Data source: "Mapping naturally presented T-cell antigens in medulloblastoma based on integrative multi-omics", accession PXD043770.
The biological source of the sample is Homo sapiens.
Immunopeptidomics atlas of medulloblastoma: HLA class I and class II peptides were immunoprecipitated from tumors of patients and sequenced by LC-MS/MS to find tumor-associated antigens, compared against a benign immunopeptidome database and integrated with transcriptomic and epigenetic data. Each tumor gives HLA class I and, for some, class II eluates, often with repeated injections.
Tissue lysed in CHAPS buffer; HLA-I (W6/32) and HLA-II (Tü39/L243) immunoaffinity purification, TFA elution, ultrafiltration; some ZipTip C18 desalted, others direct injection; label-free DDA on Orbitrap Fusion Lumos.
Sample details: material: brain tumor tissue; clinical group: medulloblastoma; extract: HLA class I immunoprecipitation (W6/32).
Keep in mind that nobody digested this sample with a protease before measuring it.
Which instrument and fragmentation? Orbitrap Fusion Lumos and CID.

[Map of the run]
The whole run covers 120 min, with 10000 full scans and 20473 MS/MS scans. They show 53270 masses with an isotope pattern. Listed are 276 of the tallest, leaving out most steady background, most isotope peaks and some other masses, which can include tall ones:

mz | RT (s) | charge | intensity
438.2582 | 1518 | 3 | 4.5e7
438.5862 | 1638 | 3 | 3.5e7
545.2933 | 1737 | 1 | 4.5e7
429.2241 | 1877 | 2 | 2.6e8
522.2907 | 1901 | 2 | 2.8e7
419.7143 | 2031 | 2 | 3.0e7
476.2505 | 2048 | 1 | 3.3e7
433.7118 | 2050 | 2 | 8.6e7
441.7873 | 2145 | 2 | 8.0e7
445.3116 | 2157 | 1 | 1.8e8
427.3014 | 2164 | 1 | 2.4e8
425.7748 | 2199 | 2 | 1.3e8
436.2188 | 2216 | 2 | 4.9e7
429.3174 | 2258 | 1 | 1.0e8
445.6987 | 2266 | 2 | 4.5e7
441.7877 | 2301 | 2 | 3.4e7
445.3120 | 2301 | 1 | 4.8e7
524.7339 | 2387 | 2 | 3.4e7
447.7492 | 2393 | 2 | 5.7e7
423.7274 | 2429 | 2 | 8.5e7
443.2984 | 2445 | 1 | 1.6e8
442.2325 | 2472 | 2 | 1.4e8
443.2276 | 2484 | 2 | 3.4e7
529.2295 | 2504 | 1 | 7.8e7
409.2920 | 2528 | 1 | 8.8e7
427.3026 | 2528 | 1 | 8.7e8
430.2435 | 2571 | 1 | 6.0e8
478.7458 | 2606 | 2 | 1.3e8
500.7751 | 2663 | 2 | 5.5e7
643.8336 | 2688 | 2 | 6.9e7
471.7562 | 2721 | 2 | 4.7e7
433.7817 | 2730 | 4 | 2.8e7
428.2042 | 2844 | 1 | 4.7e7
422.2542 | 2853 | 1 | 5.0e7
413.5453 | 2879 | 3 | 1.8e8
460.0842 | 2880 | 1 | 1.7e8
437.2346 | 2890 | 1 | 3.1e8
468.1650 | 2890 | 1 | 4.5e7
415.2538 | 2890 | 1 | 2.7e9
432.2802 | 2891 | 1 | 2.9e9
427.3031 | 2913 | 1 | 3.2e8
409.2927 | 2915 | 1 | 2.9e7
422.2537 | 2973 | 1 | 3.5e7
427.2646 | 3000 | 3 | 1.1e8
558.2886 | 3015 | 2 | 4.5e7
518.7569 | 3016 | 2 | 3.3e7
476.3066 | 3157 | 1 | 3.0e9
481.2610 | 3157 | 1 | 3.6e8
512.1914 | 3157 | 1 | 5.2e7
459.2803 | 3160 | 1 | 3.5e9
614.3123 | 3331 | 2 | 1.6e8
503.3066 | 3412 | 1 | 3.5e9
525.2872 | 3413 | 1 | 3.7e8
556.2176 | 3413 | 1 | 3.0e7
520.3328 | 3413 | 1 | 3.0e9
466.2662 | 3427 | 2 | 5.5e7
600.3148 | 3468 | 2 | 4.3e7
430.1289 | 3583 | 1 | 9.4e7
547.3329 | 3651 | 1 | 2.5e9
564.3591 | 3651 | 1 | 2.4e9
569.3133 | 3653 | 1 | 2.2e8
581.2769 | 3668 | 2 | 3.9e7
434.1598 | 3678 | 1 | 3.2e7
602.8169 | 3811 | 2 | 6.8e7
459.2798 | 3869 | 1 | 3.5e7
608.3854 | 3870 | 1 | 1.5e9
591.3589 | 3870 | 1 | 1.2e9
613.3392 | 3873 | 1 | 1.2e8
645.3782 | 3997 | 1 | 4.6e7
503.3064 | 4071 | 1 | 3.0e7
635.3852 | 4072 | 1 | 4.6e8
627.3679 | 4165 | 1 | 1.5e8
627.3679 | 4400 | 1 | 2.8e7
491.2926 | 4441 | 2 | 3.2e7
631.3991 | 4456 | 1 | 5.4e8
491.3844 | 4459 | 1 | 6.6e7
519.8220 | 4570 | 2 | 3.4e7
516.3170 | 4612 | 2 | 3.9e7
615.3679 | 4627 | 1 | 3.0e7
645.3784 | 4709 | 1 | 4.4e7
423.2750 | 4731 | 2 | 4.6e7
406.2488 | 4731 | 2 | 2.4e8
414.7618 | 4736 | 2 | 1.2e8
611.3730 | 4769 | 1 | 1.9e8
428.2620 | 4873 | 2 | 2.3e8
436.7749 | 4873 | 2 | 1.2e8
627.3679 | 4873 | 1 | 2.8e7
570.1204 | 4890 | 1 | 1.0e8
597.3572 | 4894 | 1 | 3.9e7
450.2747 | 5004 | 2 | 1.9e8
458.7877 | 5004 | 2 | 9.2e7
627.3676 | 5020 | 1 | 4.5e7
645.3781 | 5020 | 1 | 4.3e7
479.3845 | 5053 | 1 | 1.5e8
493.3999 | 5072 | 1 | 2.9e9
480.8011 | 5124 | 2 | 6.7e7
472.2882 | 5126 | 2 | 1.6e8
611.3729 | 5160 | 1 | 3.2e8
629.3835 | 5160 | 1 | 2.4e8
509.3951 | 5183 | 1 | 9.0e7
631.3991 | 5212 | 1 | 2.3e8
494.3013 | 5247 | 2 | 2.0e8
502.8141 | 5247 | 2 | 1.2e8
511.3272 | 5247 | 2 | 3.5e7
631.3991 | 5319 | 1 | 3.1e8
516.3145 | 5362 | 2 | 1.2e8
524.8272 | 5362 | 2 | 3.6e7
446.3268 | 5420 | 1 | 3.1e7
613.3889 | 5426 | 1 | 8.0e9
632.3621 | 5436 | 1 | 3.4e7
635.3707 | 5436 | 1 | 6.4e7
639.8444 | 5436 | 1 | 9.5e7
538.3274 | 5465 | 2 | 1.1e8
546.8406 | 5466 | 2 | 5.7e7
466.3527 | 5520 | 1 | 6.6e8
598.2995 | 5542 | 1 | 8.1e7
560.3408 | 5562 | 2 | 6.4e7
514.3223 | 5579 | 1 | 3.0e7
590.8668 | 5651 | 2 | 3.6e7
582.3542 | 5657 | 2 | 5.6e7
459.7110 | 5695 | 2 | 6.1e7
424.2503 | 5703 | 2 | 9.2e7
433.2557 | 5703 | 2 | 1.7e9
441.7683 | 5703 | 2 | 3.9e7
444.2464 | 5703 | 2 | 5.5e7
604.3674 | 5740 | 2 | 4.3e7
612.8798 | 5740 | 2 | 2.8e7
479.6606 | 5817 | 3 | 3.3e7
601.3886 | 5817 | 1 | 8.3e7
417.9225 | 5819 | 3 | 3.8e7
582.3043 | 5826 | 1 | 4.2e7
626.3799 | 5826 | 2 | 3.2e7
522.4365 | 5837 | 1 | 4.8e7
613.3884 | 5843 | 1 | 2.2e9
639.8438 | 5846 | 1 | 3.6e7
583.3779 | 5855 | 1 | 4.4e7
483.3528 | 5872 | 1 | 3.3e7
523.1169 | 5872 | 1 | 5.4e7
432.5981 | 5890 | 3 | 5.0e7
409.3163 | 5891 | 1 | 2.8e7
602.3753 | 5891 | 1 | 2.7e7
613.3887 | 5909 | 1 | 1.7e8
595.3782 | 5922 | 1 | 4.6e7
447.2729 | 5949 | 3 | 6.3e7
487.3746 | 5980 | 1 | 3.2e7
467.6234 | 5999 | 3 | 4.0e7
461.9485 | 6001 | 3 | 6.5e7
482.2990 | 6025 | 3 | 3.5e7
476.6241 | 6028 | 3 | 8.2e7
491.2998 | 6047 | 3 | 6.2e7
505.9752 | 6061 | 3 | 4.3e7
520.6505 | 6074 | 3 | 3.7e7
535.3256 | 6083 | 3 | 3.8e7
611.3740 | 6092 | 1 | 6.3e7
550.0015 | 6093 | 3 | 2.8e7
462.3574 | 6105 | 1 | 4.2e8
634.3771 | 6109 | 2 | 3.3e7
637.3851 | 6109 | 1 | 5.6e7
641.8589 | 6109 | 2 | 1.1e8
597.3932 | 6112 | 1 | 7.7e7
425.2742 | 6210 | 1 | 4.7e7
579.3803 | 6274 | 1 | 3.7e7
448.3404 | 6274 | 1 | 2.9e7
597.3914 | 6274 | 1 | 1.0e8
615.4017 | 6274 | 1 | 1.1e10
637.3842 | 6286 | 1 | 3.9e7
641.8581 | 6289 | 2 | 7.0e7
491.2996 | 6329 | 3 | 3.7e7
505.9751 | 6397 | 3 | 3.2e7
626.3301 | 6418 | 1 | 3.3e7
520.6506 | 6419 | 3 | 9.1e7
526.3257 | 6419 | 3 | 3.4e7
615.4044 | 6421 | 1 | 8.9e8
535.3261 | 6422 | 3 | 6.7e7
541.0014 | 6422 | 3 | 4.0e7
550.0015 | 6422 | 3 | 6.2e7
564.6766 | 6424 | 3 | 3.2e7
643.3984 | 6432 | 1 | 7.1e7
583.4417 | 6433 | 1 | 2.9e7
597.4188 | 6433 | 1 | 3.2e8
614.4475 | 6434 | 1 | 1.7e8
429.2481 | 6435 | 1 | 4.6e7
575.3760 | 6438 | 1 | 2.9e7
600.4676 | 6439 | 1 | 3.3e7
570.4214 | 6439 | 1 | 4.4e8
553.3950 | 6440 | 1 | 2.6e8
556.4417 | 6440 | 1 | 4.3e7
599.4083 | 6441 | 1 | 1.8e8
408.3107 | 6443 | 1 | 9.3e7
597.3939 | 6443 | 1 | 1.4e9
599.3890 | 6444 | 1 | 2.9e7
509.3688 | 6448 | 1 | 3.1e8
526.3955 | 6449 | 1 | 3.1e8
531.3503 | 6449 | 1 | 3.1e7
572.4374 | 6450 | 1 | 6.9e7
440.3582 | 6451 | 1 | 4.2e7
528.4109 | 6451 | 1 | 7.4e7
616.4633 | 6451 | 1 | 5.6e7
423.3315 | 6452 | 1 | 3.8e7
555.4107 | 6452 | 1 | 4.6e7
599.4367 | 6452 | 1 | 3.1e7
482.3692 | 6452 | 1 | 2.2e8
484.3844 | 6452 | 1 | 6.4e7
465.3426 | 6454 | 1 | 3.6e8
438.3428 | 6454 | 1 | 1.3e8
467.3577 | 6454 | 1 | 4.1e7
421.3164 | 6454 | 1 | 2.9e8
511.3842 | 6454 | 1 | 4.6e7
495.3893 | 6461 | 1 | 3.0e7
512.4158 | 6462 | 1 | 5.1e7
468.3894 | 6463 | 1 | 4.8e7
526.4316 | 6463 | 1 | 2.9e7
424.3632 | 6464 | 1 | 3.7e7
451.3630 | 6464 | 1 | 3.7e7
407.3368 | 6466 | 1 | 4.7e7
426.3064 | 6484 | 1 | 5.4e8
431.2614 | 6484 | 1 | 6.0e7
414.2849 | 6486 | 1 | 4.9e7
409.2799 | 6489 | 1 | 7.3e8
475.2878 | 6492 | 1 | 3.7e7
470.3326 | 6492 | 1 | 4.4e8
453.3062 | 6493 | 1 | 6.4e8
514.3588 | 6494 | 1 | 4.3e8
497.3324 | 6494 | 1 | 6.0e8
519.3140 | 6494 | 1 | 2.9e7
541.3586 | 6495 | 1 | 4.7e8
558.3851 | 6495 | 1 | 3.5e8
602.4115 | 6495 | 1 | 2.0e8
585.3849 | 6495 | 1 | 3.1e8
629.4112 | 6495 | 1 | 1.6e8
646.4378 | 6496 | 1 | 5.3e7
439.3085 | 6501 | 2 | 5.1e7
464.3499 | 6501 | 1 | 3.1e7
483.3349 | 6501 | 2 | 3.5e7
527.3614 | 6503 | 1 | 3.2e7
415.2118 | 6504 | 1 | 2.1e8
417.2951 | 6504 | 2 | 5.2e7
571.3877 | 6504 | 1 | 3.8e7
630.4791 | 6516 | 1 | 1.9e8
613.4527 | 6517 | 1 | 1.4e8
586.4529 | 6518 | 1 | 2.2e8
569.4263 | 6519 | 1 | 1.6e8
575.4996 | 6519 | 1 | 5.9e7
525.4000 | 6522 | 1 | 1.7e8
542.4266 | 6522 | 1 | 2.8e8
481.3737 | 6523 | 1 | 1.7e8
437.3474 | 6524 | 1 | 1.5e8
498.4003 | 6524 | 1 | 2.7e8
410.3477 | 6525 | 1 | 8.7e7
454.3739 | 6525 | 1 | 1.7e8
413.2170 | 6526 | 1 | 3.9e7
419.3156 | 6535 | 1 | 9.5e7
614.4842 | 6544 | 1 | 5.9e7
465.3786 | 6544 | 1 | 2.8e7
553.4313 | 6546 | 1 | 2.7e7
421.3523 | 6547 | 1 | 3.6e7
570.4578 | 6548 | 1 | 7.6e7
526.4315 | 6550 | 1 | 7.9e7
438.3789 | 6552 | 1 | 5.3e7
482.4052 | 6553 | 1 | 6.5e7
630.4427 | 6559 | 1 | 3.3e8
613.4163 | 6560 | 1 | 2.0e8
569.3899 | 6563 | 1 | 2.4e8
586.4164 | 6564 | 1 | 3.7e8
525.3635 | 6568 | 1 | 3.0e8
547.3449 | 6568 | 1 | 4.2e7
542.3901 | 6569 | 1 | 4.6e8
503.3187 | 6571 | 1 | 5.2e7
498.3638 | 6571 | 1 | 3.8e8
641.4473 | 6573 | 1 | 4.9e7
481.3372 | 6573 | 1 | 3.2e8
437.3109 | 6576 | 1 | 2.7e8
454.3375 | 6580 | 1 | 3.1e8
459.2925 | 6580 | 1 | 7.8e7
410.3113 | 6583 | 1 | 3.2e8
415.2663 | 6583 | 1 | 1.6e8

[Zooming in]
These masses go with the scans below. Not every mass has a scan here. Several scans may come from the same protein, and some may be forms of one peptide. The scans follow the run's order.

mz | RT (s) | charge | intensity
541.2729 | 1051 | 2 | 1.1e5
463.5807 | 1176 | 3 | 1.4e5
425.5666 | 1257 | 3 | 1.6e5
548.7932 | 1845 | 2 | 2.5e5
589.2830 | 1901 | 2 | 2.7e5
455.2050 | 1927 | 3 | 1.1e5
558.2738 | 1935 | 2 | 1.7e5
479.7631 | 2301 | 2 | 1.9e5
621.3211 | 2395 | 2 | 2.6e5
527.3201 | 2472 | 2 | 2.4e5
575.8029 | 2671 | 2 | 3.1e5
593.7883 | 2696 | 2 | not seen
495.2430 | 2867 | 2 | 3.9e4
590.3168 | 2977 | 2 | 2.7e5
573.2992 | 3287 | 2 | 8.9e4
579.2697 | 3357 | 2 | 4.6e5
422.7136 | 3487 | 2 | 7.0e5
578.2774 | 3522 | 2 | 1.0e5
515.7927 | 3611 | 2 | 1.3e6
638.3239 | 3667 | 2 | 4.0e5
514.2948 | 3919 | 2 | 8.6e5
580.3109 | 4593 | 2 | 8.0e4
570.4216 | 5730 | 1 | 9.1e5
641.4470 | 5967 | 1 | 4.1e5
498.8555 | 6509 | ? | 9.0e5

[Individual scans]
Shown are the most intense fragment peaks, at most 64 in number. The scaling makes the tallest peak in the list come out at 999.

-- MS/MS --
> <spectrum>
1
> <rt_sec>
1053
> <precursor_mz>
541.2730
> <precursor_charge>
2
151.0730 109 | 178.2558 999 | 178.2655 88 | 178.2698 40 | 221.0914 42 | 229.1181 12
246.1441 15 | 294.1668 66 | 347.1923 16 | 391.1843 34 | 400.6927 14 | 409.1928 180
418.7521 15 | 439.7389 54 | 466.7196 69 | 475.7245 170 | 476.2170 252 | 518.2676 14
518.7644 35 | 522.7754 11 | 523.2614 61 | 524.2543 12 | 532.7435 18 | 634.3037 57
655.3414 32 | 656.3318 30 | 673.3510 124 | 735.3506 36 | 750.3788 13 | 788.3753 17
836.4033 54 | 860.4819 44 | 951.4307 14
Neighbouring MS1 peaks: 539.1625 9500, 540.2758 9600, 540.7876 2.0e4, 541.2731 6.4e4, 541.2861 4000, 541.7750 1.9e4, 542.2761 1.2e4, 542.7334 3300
Candidate sequences:
- RHDPQTTNL [high]
Protein: CD81 antigen (CD81, P60033)
Annotated peaks: y2-17 229.1181 | y2 246.1441 | b2 294.1668 | y3 347.1923 | b3-18 391.1843 | b3 409.1928 | b8-18^2+ 466.7196 | b8^2+ 475.7245 | b5 634.3037 | y6-18 655.3414 | y6 673.3510 | b6 735.3506 | y7 788.3753 | b7 836.4033

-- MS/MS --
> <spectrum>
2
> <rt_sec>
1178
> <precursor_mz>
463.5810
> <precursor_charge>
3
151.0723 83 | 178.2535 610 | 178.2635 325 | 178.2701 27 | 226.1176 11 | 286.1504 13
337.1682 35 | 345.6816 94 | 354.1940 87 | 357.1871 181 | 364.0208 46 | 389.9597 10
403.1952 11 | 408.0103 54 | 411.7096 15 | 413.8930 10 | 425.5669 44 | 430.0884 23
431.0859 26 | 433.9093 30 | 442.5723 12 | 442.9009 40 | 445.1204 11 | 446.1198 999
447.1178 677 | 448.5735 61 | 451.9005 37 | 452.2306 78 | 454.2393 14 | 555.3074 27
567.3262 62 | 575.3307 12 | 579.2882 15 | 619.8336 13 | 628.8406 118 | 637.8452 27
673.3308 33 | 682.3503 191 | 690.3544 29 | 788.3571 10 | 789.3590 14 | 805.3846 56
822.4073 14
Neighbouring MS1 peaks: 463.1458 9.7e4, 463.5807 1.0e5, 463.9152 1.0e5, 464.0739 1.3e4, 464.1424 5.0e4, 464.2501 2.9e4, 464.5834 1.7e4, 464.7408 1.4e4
Candidate sequences:
- REAPIDKKGNFN [high]
Protein: Myosin regulatory light chain 12A (MYL12A, P19105) (or a close relative)
Annotated peaks: b2 286.1504 | y6-17^2+ 345.6816 | y6^2+ 354.1940 | b3 357.1871 | y7-17^2+ 403.1952 | y7^2+ 411.7096 | b4 454.2393 | b10^2+ 555.3074 | b5 567.3262 | y5 579.2882 | b11-18^2+ 619.8336 | b11^2+ 628.8406 | b6 682.3503 | y6-17 690.3544 | y7-17 805.3846 | y7 822.4073

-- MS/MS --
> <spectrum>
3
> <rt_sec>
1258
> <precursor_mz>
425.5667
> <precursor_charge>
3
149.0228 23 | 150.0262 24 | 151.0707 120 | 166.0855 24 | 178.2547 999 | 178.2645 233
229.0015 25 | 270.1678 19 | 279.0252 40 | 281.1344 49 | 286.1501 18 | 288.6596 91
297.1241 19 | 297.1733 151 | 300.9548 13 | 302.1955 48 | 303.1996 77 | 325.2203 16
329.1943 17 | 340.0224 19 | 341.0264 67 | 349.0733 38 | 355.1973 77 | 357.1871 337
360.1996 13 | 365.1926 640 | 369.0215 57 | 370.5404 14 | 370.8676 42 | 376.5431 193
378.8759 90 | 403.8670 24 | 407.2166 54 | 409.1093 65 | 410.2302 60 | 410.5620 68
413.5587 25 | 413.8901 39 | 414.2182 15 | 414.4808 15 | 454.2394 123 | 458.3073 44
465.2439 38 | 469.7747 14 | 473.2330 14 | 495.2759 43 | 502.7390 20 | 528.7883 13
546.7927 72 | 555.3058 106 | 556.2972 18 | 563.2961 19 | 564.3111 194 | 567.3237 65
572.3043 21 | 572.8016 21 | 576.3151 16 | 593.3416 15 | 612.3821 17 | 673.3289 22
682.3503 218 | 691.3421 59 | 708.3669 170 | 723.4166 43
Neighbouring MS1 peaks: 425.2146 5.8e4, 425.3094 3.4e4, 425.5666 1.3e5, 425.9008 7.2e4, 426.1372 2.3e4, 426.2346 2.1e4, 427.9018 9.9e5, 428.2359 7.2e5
Relative to scan 2, the neutral mass is about 114.04 Da lighter. The peaks in common include that scan's b2, b3, b4, b5, b6 and b10^2+. Moved by the same mass, divided by the ion's charge: scan 2's y5 to 465.2439 (y4 here), y6^2+ to 297.1733 (y5^2+ here), y7 to 708.3669 (y6 here).
Candidate sequences:
- REAPIDKKGNF [high]
Protein: Myosin regulatory light chain 12A (MYL12A, P19105) (or a close relative)
Annotated peaks: y1 166.0855 | b2 286.1501 | y5-17^2+ 288.6596 | y5^2+ 297.1733 | a3 329.1943 | b3 357.1871 | b4 454.2394 | y4 465.2439 | b8^2+ 469.7747 | y9^2+ 495.2759 | b10-17^2+ 546.7927 | b10^2+ 555.3058 | b5 567.3237 | y5-17 576.3151 | y5 593.3416 | b6 682.3503 | y6-17 691.3421 | y6 708.3669

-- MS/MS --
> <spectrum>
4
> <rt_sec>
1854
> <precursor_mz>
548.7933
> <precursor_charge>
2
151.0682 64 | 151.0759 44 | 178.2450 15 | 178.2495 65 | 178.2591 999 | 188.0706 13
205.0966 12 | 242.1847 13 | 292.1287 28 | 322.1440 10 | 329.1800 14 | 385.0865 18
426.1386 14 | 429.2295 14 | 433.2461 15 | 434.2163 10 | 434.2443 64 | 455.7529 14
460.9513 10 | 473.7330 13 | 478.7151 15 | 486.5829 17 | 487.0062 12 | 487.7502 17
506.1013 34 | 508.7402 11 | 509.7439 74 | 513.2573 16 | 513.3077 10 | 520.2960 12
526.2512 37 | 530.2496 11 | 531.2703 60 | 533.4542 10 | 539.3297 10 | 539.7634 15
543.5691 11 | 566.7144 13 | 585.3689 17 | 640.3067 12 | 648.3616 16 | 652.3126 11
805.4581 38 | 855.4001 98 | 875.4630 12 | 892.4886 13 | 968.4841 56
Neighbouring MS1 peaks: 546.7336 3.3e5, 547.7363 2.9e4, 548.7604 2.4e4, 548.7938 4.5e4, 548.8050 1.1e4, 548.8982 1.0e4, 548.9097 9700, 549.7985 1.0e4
Candidate sequences:
- KLSQKGYSW [fairly high]
Protein: Bcl-2-like protein 1 (BCL2L1, Q07817)
Annotated peaks: y1 205.0966 | b2 242.1847 | y2 292.1287 | b5 585.3689 | y5 640.3067 | b7 805.4581 | y7 855.4001 | b8-17 875.4630 | b8 892.4886 | y8 968.4841

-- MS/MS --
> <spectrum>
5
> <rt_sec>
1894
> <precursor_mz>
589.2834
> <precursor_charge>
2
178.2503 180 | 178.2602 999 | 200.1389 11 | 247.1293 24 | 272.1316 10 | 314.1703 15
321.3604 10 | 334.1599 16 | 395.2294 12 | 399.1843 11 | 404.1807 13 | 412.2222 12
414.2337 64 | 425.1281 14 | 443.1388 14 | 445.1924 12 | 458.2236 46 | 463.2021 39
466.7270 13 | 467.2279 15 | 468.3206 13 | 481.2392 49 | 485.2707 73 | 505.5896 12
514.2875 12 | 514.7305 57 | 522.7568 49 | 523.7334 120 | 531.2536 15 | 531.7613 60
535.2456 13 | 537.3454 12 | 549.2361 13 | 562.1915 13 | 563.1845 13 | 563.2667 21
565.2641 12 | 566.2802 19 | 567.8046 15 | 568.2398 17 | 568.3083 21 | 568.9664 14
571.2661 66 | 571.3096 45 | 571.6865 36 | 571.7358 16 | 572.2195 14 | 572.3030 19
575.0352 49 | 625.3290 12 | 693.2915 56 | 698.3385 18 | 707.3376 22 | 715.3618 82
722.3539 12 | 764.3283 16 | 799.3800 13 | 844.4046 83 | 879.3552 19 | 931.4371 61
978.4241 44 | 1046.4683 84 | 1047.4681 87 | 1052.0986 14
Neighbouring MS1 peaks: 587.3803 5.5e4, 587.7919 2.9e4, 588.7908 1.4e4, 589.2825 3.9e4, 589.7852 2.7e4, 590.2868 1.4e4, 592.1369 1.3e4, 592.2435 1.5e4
Candidate sequences:
- AKVDATEESDL [high]
Protein: Protein disulfide-isomerase (P4HB, P07237)
Annotated peaks: b2 200.1389 | y2 247.1293 | y3 334.1599 | b4 414.2337 | y4-18 445.1924 | y4 463.2021 | b5 485.2707 | b10-18^2+ 514.7305 | b10^2+ 523.7334 | b6-18 568.3083 | y6 693.2915 | b7-17 698.3385 | b7 715.3618 | y7 764.3283 | b8 844.4046 | y8 879.3552 | b9 931.4371 | y9 978.4241 | b10 1046.4683 | b10 iso1 1047.4681

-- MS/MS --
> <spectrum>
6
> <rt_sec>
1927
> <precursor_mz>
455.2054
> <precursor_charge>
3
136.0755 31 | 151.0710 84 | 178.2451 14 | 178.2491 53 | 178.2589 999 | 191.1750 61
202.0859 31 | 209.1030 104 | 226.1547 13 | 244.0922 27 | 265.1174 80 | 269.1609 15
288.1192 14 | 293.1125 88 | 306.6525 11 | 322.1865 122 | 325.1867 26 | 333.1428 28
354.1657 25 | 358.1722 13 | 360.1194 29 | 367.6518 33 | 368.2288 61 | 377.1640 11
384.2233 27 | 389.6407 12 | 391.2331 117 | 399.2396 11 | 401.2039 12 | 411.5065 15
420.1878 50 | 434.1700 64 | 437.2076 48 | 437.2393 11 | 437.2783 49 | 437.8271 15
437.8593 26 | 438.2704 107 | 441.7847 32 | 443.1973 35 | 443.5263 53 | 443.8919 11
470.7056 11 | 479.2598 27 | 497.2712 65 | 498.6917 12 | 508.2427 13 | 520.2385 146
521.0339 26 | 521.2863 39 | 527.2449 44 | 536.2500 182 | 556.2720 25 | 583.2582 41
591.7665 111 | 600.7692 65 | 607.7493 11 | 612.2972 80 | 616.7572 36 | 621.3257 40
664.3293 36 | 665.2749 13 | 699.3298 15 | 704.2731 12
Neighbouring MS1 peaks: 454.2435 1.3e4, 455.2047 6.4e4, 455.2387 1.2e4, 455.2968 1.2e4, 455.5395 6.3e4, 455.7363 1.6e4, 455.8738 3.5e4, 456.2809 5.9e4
Candidate sequences:
- YEKEDSDEVHL [high]
Protein: Lymphocyte-specific protein 1 (LSP1, P33241)
Annotated peaks: immonium Y 136.0755 | a2 265.1174 | y2 269.1609 | b2 293.1125 | y5^2+ 306.6525 | b5^2+ 333.1428 | b6-18^2+ 367.6518 | y3 368.2288 | b7^2+ 434.1700 | y4-18 479.2598 | y4 497.2712 | b8^2+ 498.6917 | y9-18^2+ 527.2449 | y9^2+ 536.2500 | y10-18^2+ 591.7665 | y10^2+ 600.7692 | b10-18^2+ 607.7493 | y5 612.2972 | b10^2+ 616.7572 | b5 665.2749 | y6 699.3298

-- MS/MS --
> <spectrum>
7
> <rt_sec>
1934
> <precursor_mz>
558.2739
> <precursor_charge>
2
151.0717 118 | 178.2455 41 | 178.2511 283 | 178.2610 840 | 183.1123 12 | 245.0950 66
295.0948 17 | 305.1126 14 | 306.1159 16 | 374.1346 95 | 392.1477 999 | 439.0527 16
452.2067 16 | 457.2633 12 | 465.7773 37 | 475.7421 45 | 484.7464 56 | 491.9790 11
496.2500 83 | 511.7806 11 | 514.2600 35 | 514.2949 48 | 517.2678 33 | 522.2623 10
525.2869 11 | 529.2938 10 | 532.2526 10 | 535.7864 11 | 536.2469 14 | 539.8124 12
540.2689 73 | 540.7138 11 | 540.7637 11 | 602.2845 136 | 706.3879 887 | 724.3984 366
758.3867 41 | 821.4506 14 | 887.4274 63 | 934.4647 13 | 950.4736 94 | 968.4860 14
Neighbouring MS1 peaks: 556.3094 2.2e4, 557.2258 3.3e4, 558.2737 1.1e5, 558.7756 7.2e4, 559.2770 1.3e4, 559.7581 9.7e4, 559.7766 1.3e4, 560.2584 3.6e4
Candidate sequences:
- EVERPLPM[+15.9949]E [high]
Protein: Hepatoma-derived growth factor (HDGF, P51858)
Annotated peaks: int. PM[+15.9949] 245.0950 | y2 295.0948 | y3-18 374.1346 | y3 392.1477 | b8-18^2+ 475.7421 | b8^2+ 484.7464 | b4-18 496.2500 | b4 514.2600 | y5 602.2845 | b6-18 706.3879 | b6 724.3984 | y6 758.3867 | b7 821.4506 | y7 887.4274 | b8-18 950.4736 | b8 968.4860

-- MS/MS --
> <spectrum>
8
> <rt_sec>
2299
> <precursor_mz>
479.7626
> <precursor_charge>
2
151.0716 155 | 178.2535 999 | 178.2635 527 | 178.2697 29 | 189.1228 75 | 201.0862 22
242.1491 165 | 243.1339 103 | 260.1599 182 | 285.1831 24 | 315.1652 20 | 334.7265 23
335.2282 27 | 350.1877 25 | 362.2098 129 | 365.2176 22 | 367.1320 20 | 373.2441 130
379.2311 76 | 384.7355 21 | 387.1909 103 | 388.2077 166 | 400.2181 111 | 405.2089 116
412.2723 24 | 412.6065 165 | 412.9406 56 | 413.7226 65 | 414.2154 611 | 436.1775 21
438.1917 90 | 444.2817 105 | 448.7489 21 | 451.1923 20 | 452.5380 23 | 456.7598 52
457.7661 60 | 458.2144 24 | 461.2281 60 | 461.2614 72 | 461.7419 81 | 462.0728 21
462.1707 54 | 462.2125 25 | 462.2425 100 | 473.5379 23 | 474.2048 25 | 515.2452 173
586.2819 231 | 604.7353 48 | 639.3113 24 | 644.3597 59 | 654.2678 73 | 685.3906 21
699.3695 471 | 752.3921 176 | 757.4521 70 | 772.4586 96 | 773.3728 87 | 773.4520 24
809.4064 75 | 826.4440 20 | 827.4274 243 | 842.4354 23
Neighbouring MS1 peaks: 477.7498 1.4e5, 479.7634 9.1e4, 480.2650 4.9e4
Candidate sequences:
- GEKEAALQL [high]
Protein: Uncharacterized protein KIAA1755 (KIAA1755, Q5JYT7)
Annotated peaks: y2-18 242.1491 | y2-17 243.1339 | y2 260.1599 | b3 315.1652 | b7^2+ 350.1877 | y3 373.2441 | int. KEAA 400.2181 | b8-18^2+ 405.2089 | b8^2+ 414.2154 | y4 444.2817 | b5 515.2452 | b6 586.2819 | y6 644.3597 | b7 699.3695 | y7 772.4586 | b8-18 809.4064 | b8 827.4274

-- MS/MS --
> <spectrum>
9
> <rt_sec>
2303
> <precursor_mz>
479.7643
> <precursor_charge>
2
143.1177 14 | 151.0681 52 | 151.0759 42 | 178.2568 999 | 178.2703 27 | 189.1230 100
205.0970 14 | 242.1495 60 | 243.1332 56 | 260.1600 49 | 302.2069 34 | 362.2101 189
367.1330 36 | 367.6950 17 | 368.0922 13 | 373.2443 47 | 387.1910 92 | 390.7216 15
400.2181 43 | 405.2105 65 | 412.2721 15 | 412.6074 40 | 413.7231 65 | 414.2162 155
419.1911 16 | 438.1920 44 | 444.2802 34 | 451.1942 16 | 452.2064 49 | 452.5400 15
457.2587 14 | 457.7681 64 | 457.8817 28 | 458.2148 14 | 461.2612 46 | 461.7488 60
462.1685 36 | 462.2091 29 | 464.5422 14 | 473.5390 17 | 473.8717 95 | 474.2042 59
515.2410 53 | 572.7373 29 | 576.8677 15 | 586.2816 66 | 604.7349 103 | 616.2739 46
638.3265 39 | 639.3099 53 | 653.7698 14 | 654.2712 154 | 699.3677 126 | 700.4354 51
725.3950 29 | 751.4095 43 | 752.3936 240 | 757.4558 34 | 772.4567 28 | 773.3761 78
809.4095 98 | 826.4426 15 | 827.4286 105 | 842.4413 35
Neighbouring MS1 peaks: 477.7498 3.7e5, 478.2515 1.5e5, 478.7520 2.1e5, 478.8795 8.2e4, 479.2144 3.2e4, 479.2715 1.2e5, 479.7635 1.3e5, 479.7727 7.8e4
Same precursor as scan 8 and at about the same time. Shared peaks include that scan's b6, b7, b8, b8^2+, y2, y3, y4 and y7.
Candidate sequences:
- GEKEAALQL [high]
Protein: Uncharacterized protein KIAA1755 (KIAA1755, Q5JYT7)
Annotated peaks: y2-18 242.1495 | y2-17 243.1332 | y2 260.1600 | y3 373.2443 | int. KEAA 400.2181 | b8-18^2+ 405.2105 | b8^2+ 414.2162 | y4 444.2802 | b5 515.2410 | b6 586.2816 | b7 699.3677 | y7 772.4567 | b8-18 809.4095 | b8 827.4286

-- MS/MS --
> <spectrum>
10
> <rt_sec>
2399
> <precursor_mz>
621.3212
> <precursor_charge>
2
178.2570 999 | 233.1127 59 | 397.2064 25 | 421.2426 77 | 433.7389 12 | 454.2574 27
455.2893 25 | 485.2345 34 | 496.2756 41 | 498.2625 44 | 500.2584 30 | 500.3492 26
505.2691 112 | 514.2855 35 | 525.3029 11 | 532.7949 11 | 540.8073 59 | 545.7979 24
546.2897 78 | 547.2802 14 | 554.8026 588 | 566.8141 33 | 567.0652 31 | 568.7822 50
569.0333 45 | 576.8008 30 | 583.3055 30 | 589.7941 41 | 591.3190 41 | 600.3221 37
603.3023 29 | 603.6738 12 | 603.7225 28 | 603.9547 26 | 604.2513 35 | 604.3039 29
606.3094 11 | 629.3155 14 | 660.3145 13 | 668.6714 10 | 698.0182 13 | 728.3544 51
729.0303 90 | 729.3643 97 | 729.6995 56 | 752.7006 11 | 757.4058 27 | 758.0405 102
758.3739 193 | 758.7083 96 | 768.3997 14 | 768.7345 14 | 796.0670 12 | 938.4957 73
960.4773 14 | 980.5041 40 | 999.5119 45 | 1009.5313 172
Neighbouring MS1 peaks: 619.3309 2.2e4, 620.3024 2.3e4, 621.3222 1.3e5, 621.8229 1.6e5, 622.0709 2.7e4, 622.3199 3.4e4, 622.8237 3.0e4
Candidate sequences:
- LENQKDPLAVD [high]
Protein: Protein S100-A10 (S100A10, P60903)
Annotated peaks: y2 233.1127 | int. DPLA 397.2064 | b4 485.2345 | y5-18 496.2756 | y9^2+ 500.2584 | b9^2+ 505.2691 | y5 514.2855 | b10-18^2+ 545.7979 | b10-17^2+ 546.2897 | b10^2+ 554.8026 | y6 629.3155 | b6 728.3544 | y7 757.4058 | b8 938.4957 | y9 999.5119 | b9 1009.5313

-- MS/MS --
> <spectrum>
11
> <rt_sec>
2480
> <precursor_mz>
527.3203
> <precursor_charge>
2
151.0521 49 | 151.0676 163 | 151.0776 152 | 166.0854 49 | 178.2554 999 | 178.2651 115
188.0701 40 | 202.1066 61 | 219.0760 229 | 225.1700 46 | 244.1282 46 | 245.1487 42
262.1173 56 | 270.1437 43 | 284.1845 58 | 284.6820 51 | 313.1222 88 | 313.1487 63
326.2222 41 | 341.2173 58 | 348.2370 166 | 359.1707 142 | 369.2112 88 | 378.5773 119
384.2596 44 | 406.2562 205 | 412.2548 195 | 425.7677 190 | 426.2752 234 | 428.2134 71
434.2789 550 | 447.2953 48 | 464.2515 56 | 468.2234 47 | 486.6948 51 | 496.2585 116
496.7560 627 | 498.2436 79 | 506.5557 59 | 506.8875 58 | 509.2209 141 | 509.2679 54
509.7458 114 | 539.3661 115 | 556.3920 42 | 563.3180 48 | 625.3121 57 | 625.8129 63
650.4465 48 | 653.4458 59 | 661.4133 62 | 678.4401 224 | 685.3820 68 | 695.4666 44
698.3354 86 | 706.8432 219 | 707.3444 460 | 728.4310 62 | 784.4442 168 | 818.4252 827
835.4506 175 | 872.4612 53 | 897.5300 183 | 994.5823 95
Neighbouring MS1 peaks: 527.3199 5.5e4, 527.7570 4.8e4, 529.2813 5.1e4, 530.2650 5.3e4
Candidate sequences:
- RLVAVRPGW [fairly high]
Protein: E3 ubiquitin-protein ligase NEURL1B (NEURL1B, A8MQ27)
Annotated peaks: y2 262.1173 | b6^2+ 348.2370 | y3 359.1707 | y4-17 498.2436 | b5 539.3661 | b6-17 678.4401 | y6 685.3820 | b6 695.4666 | y7 784.4442 | y8 897.5300

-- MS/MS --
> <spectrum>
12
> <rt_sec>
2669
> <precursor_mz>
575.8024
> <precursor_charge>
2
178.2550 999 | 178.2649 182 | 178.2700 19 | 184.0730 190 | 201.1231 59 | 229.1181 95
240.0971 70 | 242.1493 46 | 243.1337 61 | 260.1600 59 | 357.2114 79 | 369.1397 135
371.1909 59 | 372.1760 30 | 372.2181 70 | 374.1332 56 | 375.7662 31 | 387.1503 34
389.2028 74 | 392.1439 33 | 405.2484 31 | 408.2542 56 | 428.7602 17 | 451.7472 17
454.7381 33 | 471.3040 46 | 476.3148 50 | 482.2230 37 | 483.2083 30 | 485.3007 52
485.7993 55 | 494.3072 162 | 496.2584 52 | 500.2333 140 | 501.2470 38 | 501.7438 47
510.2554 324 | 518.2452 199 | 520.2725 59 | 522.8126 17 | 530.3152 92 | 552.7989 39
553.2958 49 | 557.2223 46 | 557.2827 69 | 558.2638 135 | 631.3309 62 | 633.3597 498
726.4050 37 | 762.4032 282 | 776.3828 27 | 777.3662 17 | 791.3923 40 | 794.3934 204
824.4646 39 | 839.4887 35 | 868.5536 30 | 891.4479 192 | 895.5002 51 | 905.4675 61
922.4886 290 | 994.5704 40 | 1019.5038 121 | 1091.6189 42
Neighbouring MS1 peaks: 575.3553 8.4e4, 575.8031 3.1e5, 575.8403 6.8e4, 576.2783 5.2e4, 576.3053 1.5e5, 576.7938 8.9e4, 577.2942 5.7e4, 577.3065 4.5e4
Candidate sequences:
- VEKYIEEQL [high]
Protein: ADP-ribosylation factor-like protein 2-binding protein (ARL2BP, Q9Y2Y0)
Annotated peaks: a2 201.1231 | b2 229.1181 | y2-18 242.1493 | y2-17 243.1337 | y2 260.1600 | b3 357.2114 | int. EEQ-18 369.1397 | y3-18 371.1909 | y3-17 372.1760 | int. EEQ 387.1503 | y3 389.2028 | int. KYI 405.2484 | y4-18 500.2333 | b8-18^2+ 501.2470 | b8-17^2+ 501.7438 | b8^2+ 510.2554 | y4 518.2452 | b4 520.2725 | y5 631.3309 | b5 633.3597 | b6 762.4032 | y6-18 776.3828 | y6-17 777.3662 | y6 794.3934 | b7 891.4479 | y7-17 905.4675 | y7 922.4886 | b8 1019.5038

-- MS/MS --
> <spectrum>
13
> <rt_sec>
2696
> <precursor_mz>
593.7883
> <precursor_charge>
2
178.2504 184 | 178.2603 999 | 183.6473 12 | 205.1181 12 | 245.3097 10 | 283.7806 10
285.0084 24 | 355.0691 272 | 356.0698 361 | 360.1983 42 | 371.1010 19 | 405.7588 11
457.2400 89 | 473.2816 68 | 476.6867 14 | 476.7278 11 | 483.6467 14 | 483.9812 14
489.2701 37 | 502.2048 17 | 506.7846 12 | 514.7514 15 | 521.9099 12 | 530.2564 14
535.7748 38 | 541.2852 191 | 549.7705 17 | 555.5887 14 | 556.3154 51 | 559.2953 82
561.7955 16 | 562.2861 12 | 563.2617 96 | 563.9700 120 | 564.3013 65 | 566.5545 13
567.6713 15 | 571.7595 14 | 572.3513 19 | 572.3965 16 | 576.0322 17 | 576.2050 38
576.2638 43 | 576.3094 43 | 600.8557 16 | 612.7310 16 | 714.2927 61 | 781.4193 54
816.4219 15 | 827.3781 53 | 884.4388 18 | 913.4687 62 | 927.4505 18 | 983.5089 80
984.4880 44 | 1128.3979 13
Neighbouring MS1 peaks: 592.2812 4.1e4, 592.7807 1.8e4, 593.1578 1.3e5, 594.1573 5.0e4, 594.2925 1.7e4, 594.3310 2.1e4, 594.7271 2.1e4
Candidate sequences:
- GTDPEDVIRNA [fairly high]
Protein: Myosin regulatory light chain 12A (MYL12A, P19105) (or a close relative)
Annotated peaks: y3 360.1983 | y8^2+ 457.2400 | y4 473.2816 | y9^2+ 514.7514 | y5 572.3513 | b7 714.2927 | y7 816.4219 | b8 827.3781 | y8 913.4687

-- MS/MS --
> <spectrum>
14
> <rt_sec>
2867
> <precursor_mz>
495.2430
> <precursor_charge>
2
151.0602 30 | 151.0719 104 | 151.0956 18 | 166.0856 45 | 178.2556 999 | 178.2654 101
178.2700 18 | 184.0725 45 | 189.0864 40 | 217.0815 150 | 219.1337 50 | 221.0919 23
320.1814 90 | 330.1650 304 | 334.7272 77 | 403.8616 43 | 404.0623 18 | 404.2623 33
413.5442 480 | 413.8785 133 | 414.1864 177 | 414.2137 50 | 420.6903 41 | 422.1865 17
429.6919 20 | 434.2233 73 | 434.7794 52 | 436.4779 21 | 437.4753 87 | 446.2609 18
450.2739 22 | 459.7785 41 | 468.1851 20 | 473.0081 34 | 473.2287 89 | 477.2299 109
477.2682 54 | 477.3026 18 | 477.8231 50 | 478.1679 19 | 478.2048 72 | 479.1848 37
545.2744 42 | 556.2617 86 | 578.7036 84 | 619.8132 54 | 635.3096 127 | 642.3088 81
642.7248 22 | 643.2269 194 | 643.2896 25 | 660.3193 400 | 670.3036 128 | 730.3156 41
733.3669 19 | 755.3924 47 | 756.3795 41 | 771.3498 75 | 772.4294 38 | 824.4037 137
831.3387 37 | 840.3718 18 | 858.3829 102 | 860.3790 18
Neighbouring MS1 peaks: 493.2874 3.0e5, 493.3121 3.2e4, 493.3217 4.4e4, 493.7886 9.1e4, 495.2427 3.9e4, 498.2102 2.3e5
Candidate sequences:
- SELPENTSL [high]
Protein: SAM and SH3 domain-containing protein 1 (SASH1, O94885)
Annotated peaks: a2 189.0864 | b2 217.0815 | y2 219.1337 | y3 320.1814 | b3 330.1650 | y4 434.2233 | b5 556.2617 | y6-18 642.3088 | y6-17 643.2896 | y6 660.3193 | b6 670.3036 | y7-18 755.3924 | y7-17 756.3795 | b7 771.3498 | b8-18 840.3718 | b8 858.3829

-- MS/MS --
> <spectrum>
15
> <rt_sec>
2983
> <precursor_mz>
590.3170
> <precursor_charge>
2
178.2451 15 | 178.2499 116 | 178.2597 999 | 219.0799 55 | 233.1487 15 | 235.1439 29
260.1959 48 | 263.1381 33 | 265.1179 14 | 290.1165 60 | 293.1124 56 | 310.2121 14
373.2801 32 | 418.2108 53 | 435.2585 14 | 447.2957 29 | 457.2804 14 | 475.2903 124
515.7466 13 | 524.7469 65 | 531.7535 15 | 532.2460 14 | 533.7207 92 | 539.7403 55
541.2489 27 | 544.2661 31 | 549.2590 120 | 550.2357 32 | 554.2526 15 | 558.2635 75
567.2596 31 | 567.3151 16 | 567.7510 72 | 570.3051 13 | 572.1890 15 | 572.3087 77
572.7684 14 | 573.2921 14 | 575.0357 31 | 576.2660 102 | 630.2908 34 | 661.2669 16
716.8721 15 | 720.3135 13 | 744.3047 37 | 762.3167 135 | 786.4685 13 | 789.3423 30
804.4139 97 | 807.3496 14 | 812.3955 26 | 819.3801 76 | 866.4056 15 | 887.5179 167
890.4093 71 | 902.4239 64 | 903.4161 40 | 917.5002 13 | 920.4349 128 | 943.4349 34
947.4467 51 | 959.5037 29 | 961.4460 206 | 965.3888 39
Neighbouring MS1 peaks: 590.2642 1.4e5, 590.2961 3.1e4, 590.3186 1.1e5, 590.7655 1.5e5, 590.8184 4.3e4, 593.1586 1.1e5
Candidate sequences:
- YETQEGVIKL [fairly high]
Protein: Cadherin-11 (CDH11, P55287)
Annotated peaks: y2 260.1959 | a2 265.1179 | b2 293.1124 | y3 373.2801 | y8-18^2+ 435.2585 | y7 786.4685 | b7-18 789.3423 | b7 807.3496 | y8 887.5179 | b8-18 902.4239 | b8 920.4349

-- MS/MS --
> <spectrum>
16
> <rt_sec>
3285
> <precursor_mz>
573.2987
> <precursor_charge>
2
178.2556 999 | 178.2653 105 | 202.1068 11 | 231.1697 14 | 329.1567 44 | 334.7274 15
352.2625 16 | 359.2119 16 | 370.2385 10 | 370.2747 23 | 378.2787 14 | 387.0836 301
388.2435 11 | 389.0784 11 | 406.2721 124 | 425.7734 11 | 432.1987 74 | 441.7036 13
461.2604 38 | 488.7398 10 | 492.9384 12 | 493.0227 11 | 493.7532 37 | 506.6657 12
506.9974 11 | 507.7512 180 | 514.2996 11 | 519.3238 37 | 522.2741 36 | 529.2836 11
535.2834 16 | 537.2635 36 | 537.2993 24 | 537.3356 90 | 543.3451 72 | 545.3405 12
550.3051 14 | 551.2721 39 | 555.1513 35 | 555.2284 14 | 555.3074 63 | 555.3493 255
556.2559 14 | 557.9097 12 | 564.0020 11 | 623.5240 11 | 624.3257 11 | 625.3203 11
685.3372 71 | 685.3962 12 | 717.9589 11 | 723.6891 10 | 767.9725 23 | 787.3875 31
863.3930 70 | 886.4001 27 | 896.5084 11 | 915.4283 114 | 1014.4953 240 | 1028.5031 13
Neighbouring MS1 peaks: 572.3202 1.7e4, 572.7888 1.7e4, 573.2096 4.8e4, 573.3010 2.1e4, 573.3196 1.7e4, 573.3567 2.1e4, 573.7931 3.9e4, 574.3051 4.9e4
Candidate sequences:
- KVMYYTEVI [high]
Protein: SEC14-like protein 1 (SEC14L1, Q92503)
Annotated peaks: y2 231.1697 | b3 359.2119 | y4 461.2604 | b8^2+ 507.7512 | b4 522.2741 | y5 624.3257 | b5 685.3372 | y6 787.3875 | b7 915.4283 | b8 1014.4953

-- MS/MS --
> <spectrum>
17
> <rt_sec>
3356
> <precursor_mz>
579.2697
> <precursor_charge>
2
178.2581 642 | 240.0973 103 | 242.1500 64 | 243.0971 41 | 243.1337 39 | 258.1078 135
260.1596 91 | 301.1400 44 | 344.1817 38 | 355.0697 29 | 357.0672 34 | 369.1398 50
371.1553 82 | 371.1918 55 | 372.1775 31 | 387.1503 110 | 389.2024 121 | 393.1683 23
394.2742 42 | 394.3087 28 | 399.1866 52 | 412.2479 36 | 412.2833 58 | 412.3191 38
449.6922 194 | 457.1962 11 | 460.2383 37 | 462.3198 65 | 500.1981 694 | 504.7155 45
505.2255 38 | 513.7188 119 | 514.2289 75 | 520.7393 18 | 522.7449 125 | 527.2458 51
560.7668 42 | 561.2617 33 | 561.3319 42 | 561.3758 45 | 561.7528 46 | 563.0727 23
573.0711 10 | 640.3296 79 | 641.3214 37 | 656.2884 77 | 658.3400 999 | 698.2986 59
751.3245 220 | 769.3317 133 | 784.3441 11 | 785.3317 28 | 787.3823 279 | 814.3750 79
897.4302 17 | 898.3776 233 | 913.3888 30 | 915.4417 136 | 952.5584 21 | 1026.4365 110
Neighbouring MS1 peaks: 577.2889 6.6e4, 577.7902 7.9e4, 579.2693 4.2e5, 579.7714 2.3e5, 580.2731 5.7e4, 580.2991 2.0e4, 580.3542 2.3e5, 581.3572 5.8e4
Candidate sequences:
- [+42.0106]-AEQEPTAEQL [high]
Protein: Rho GDP-dissociation inhibitor 1 (ARHGDIA, P52565)
Annotated peaks: int. EQ-18 240.0973 | y2-18 242.1500 | b2 243.0971 | y2-17 243.1337 | int. EQ 258.1078 | y2 260.1596 | int. EQE-18 369.1398 | b3 371.1553 | y3-18 371.1918 | y3-17 372.1775 | int. EQE 387.1503 | y3 389.2024 | int. EPTA 399.1866 | y4 460.2383 | b4 500.1981 | int. PTAEQ 527.2458 | y6-18 640.3296 | y6 658.3400 | b6 698.2986 | b7-18 751.3245 | b7 769.3317 | y7 787.3823 | y8-18 897.4302 | b8 898.3776 | y8 915.4417 | b9 1026.4365

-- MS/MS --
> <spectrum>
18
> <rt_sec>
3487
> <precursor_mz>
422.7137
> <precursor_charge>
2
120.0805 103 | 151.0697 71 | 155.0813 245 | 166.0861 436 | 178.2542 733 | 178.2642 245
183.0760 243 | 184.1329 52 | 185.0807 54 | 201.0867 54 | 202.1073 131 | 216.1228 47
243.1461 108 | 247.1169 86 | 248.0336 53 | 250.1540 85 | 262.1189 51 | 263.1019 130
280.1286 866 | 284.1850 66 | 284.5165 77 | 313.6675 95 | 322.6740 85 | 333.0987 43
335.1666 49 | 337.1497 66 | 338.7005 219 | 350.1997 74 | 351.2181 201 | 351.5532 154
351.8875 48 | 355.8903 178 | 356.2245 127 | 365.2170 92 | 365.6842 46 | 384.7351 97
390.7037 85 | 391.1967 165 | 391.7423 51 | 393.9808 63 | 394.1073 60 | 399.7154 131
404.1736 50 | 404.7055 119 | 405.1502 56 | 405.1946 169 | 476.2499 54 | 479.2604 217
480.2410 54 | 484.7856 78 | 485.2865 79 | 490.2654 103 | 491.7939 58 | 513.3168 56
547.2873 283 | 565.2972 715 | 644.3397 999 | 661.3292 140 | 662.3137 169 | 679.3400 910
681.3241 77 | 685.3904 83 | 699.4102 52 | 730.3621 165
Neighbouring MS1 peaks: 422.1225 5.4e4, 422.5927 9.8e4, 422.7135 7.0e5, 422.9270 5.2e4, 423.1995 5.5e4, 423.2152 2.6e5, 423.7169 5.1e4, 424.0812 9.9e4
Candidate sequences:
- EAPGPINF [high]
Protein: Myosin regulatory light chain 12A (MYL12A, P19105) (or a close relative)
Annotated peaks: immonium F 120.0805 | int. PG 155.0813 | y1 166.0861 | b2-18 183.0760 | b2 201.0867 | y2-18 262.1189 | y2-17 263.1019 | y2 280.1286 | b4-18 337.1497 | int. PGPI 365.2170 | int. PGPIN 479.2604 | y4 490.2654 | y5 547.2873 | b6 565.2972 | y6 644.3397 | b7-18 661.3292 | b7-17 662.3137 | b7 679.3400

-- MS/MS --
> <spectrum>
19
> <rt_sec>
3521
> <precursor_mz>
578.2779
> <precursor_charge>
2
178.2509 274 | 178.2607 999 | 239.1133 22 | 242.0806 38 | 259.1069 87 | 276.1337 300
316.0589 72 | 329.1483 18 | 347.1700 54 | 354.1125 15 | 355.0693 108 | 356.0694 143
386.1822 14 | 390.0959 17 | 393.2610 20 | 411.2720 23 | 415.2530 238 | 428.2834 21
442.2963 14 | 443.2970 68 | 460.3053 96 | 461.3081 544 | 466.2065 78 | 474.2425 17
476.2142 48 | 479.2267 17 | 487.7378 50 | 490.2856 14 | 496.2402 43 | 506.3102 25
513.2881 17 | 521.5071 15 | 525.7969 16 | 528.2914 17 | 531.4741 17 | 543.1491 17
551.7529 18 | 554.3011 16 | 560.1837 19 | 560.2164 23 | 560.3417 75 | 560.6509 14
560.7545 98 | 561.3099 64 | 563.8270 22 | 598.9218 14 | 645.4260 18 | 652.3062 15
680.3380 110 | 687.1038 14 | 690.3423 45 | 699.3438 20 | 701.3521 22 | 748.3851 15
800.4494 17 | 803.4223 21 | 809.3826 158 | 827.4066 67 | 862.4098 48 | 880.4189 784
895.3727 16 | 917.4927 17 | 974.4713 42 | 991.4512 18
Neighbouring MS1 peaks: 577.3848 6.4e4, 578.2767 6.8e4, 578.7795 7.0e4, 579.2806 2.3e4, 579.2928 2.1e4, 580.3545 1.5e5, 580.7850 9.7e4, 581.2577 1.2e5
Candidate sequences:
- FQAELTHFY [high]
Protein: Uncharacterized protein KIAA1755 (KIAA1755, Q5JYT7)
Annotated peaks: b2-17 259.1069 | b2 276.1337 | y2 329.1483 | b3 347.1700 | int. THF 386.1822 | y3 466.2065 | b4 476.2142 | b8-17^2+ 479.2267 | b8^2+ 487.7378 | y5 680.3380 | b6 690.3423 | y6 809.3826 | b7 827.4066 | y7-18 862.4098 | y7 880.4189 | b8 974.4713 | y8-17 991.4512

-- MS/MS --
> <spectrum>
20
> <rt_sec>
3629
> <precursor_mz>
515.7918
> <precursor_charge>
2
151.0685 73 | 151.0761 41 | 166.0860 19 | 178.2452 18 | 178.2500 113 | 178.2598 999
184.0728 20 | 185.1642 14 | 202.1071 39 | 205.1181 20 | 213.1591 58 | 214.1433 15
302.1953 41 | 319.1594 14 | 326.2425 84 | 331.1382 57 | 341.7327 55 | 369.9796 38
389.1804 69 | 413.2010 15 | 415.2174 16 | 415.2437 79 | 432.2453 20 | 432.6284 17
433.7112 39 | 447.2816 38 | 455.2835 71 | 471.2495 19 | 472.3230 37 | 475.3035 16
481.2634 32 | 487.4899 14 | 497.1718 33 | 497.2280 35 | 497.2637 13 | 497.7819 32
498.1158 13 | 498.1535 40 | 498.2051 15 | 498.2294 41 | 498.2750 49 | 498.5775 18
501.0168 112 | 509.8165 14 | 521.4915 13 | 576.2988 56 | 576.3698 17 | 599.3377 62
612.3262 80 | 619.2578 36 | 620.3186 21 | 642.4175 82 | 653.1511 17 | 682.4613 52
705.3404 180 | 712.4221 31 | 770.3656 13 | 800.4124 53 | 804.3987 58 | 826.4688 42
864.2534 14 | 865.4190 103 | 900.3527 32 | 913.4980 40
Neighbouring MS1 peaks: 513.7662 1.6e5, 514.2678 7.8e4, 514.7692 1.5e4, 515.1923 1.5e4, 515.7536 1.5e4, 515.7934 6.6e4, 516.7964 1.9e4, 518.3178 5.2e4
Candidate sequences:
- VLIEGSINSV [high]
Protein: Actin-related protein 2/3 complex subunit 4 (ARPC4, P59998)
Annotated peaks: a2 185.1642 | y2 205.1181 | b2 213.1591 | y3 319.1594 | b3 326.2425 | y4-17 415.2174 | y4 432.2453 | b4 455.2835 | y6 576.2988 | b6 599.3377 | y7 705.3404 | b7 712.4221 | y8-18 800.4124 | b8 826.4688 | b9 913.4980

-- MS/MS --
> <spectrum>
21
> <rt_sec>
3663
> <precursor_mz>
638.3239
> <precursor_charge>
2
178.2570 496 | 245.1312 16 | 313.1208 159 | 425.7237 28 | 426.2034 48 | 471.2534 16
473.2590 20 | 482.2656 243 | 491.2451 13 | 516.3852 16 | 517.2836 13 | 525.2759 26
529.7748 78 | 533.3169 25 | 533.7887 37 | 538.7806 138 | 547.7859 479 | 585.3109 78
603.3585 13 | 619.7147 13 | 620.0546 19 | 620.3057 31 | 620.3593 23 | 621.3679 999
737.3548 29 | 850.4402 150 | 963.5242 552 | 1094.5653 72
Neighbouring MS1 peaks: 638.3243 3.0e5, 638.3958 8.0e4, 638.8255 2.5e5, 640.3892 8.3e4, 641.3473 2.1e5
Candidate sequences:
- RTFSSSALLMY [fairly high]
Protein: Laminin subunit alpha-2 (LAMA2, P24043)
Annotated peaks: int. LM 245.1312 | y2 313.1208 | b8^2+ 425.7237 | y3 426.2034 | b9-18^2+ 473.2590 | b9^2+ 482.2656 | b10-18^2+ 538.7806 | b10^2+ 547.7859 | b7 737.3548 | b8 850.4402 | b9 963.5242 | b10 1094.5653

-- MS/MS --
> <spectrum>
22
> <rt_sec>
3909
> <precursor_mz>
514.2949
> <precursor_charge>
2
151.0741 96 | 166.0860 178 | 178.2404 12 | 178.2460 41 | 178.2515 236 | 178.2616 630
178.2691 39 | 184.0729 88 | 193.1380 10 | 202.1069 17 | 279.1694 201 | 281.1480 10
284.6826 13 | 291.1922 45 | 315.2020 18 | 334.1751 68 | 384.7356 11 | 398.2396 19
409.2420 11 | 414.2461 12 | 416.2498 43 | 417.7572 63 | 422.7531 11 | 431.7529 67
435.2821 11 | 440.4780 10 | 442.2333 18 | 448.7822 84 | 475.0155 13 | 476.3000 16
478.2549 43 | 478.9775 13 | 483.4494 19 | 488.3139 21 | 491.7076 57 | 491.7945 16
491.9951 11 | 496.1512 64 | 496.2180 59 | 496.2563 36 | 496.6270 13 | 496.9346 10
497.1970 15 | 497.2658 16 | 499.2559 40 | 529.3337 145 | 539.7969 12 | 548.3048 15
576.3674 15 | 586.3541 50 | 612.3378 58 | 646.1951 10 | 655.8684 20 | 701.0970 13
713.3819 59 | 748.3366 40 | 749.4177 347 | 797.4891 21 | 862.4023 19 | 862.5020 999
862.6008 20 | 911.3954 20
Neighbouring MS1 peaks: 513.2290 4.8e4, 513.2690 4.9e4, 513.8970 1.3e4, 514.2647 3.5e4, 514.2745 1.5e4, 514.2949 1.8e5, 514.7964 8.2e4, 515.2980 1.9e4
Candidate sequences:
- KSVTLGYLF [high]
Protein: Double-stranded RNA-specific adenosine deaminase (ADAR, P55265)
Annotated peaks: y1 166.0860 | y2 279.1694 | b3 315.2020 | int. LGY 334.1751 | b4-18 398.2396 | b4 416.2498 | b8-18^2+ 422.7531 | b8^2+ 431.7529 | y3 442.2333 | y4 499.2559 | b5 529.3337 | b6 586.3541 | y5 612.3378 | y6 713.3819 | b7 749.4177 | b8 862.5020

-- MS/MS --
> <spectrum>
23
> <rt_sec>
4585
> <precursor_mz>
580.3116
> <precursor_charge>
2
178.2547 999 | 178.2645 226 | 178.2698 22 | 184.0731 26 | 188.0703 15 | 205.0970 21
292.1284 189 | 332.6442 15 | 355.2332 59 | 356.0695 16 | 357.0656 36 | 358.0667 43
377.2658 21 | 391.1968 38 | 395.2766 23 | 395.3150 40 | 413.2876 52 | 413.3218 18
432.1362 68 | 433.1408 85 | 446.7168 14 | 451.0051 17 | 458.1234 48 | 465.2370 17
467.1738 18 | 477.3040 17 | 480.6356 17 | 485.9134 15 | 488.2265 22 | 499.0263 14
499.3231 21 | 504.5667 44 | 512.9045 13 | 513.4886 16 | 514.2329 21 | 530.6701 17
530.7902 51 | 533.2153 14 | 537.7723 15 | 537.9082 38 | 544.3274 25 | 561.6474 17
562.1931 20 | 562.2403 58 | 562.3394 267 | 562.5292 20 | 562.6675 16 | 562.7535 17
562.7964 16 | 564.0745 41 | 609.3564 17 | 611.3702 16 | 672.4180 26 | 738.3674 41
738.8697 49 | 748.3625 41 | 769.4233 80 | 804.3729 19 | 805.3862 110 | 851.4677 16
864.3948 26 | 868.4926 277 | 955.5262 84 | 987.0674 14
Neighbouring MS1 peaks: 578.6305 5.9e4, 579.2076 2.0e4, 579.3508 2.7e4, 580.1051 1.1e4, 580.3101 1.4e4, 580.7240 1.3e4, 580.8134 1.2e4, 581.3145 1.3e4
Candidate sequences:
- ILQGPPYVSW [high]
Protein: Endoglin (ENG, P17813)
Annotated peaks: y1 205.0970 | y2 292.1284 | b3 355.2332 | y3 391.1968 | y6 748.3625 | b7 769.4233 | y7 805.3862 | b8-17 851.4677 | b8 868.4926 | b9 955.5262

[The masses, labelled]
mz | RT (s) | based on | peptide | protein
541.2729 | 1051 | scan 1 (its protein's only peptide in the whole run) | RHDPQTTNL | CD81 (rests on one peptide)
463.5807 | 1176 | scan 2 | REAPIDKKGNFN | MYL12A (or a close relative)
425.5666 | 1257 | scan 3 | REAPIDKKGNF | MYL12A (or a close relative)
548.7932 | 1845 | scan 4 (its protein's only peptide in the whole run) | KLSQKGYSW | BCL2L1 (rests on one peptide)
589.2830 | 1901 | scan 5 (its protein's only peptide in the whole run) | AKVDATEESDL | P4HB (rests on one peptide)
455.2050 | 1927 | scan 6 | YEKEDSDEVHL | LSP1
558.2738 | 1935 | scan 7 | EVERPLPM[+15.9949]E | HDGF
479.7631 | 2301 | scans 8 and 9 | GEKEAALQL | KIAA1755
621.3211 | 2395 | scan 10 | LENQKDPLAVD | S100A10
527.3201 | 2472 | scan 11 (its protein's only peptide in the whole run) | RLVAVRPGW | NEURL1B (rests on one peptide)
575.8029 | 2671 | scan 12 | VEKYIEEQL | ARL2BP
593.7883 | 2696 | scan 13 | GTDPEDVIRNA | MYL12A (or a close relative)
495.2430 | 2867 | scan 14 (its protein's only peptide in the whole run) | SELPENTSL | SASH1 (rests on one peptide)
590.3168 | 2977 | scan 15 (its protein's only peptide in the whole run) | YETQEGVIKL | CDH11 (rests on one peptide)
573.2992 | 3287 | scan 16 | KVMYYTEVI | SEC14L1
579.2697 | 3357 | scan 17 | [+42.0106]-AEQEPTAEQL | ARHGDIA
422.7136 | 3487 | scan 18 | EAPGPINF | MYL12A (or a close relative)
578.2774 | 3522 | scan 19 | FQAELTHFY | KIAA1755
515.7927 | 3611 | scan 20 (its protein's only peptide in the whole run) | VLIEGSINSV | ARPC4 (rests on one peptide)
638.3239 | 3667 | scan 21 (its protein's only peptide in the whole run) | RTFSSSALLMY | LAMA2 (rests on one peptide)
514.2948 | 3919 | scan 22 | KSVTLGYLF | ADAR
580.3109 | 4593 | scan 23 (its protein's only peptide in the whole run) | ILQGPPYVSW | ENG (rests on one peptide)
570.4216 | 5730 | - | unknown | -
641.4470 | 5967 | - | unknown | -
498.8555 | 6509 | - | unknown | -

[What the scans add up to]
- Scans 2, 3, 13 and 18: 4 peptides of Myosin regulatory light chain 12A (MYL12A, P19105). These scans cover residues 75-82, 95-105 and 143-154 of its 171 residues. Each could also come from a close relative.
- Scans 8, 9 and 19: 2 peptides of Uncharacterized protein KIAA1755 (KIAA1755, Q5JYT7). These scans cover residues 669-677 and 937-945 of its 1200 residues.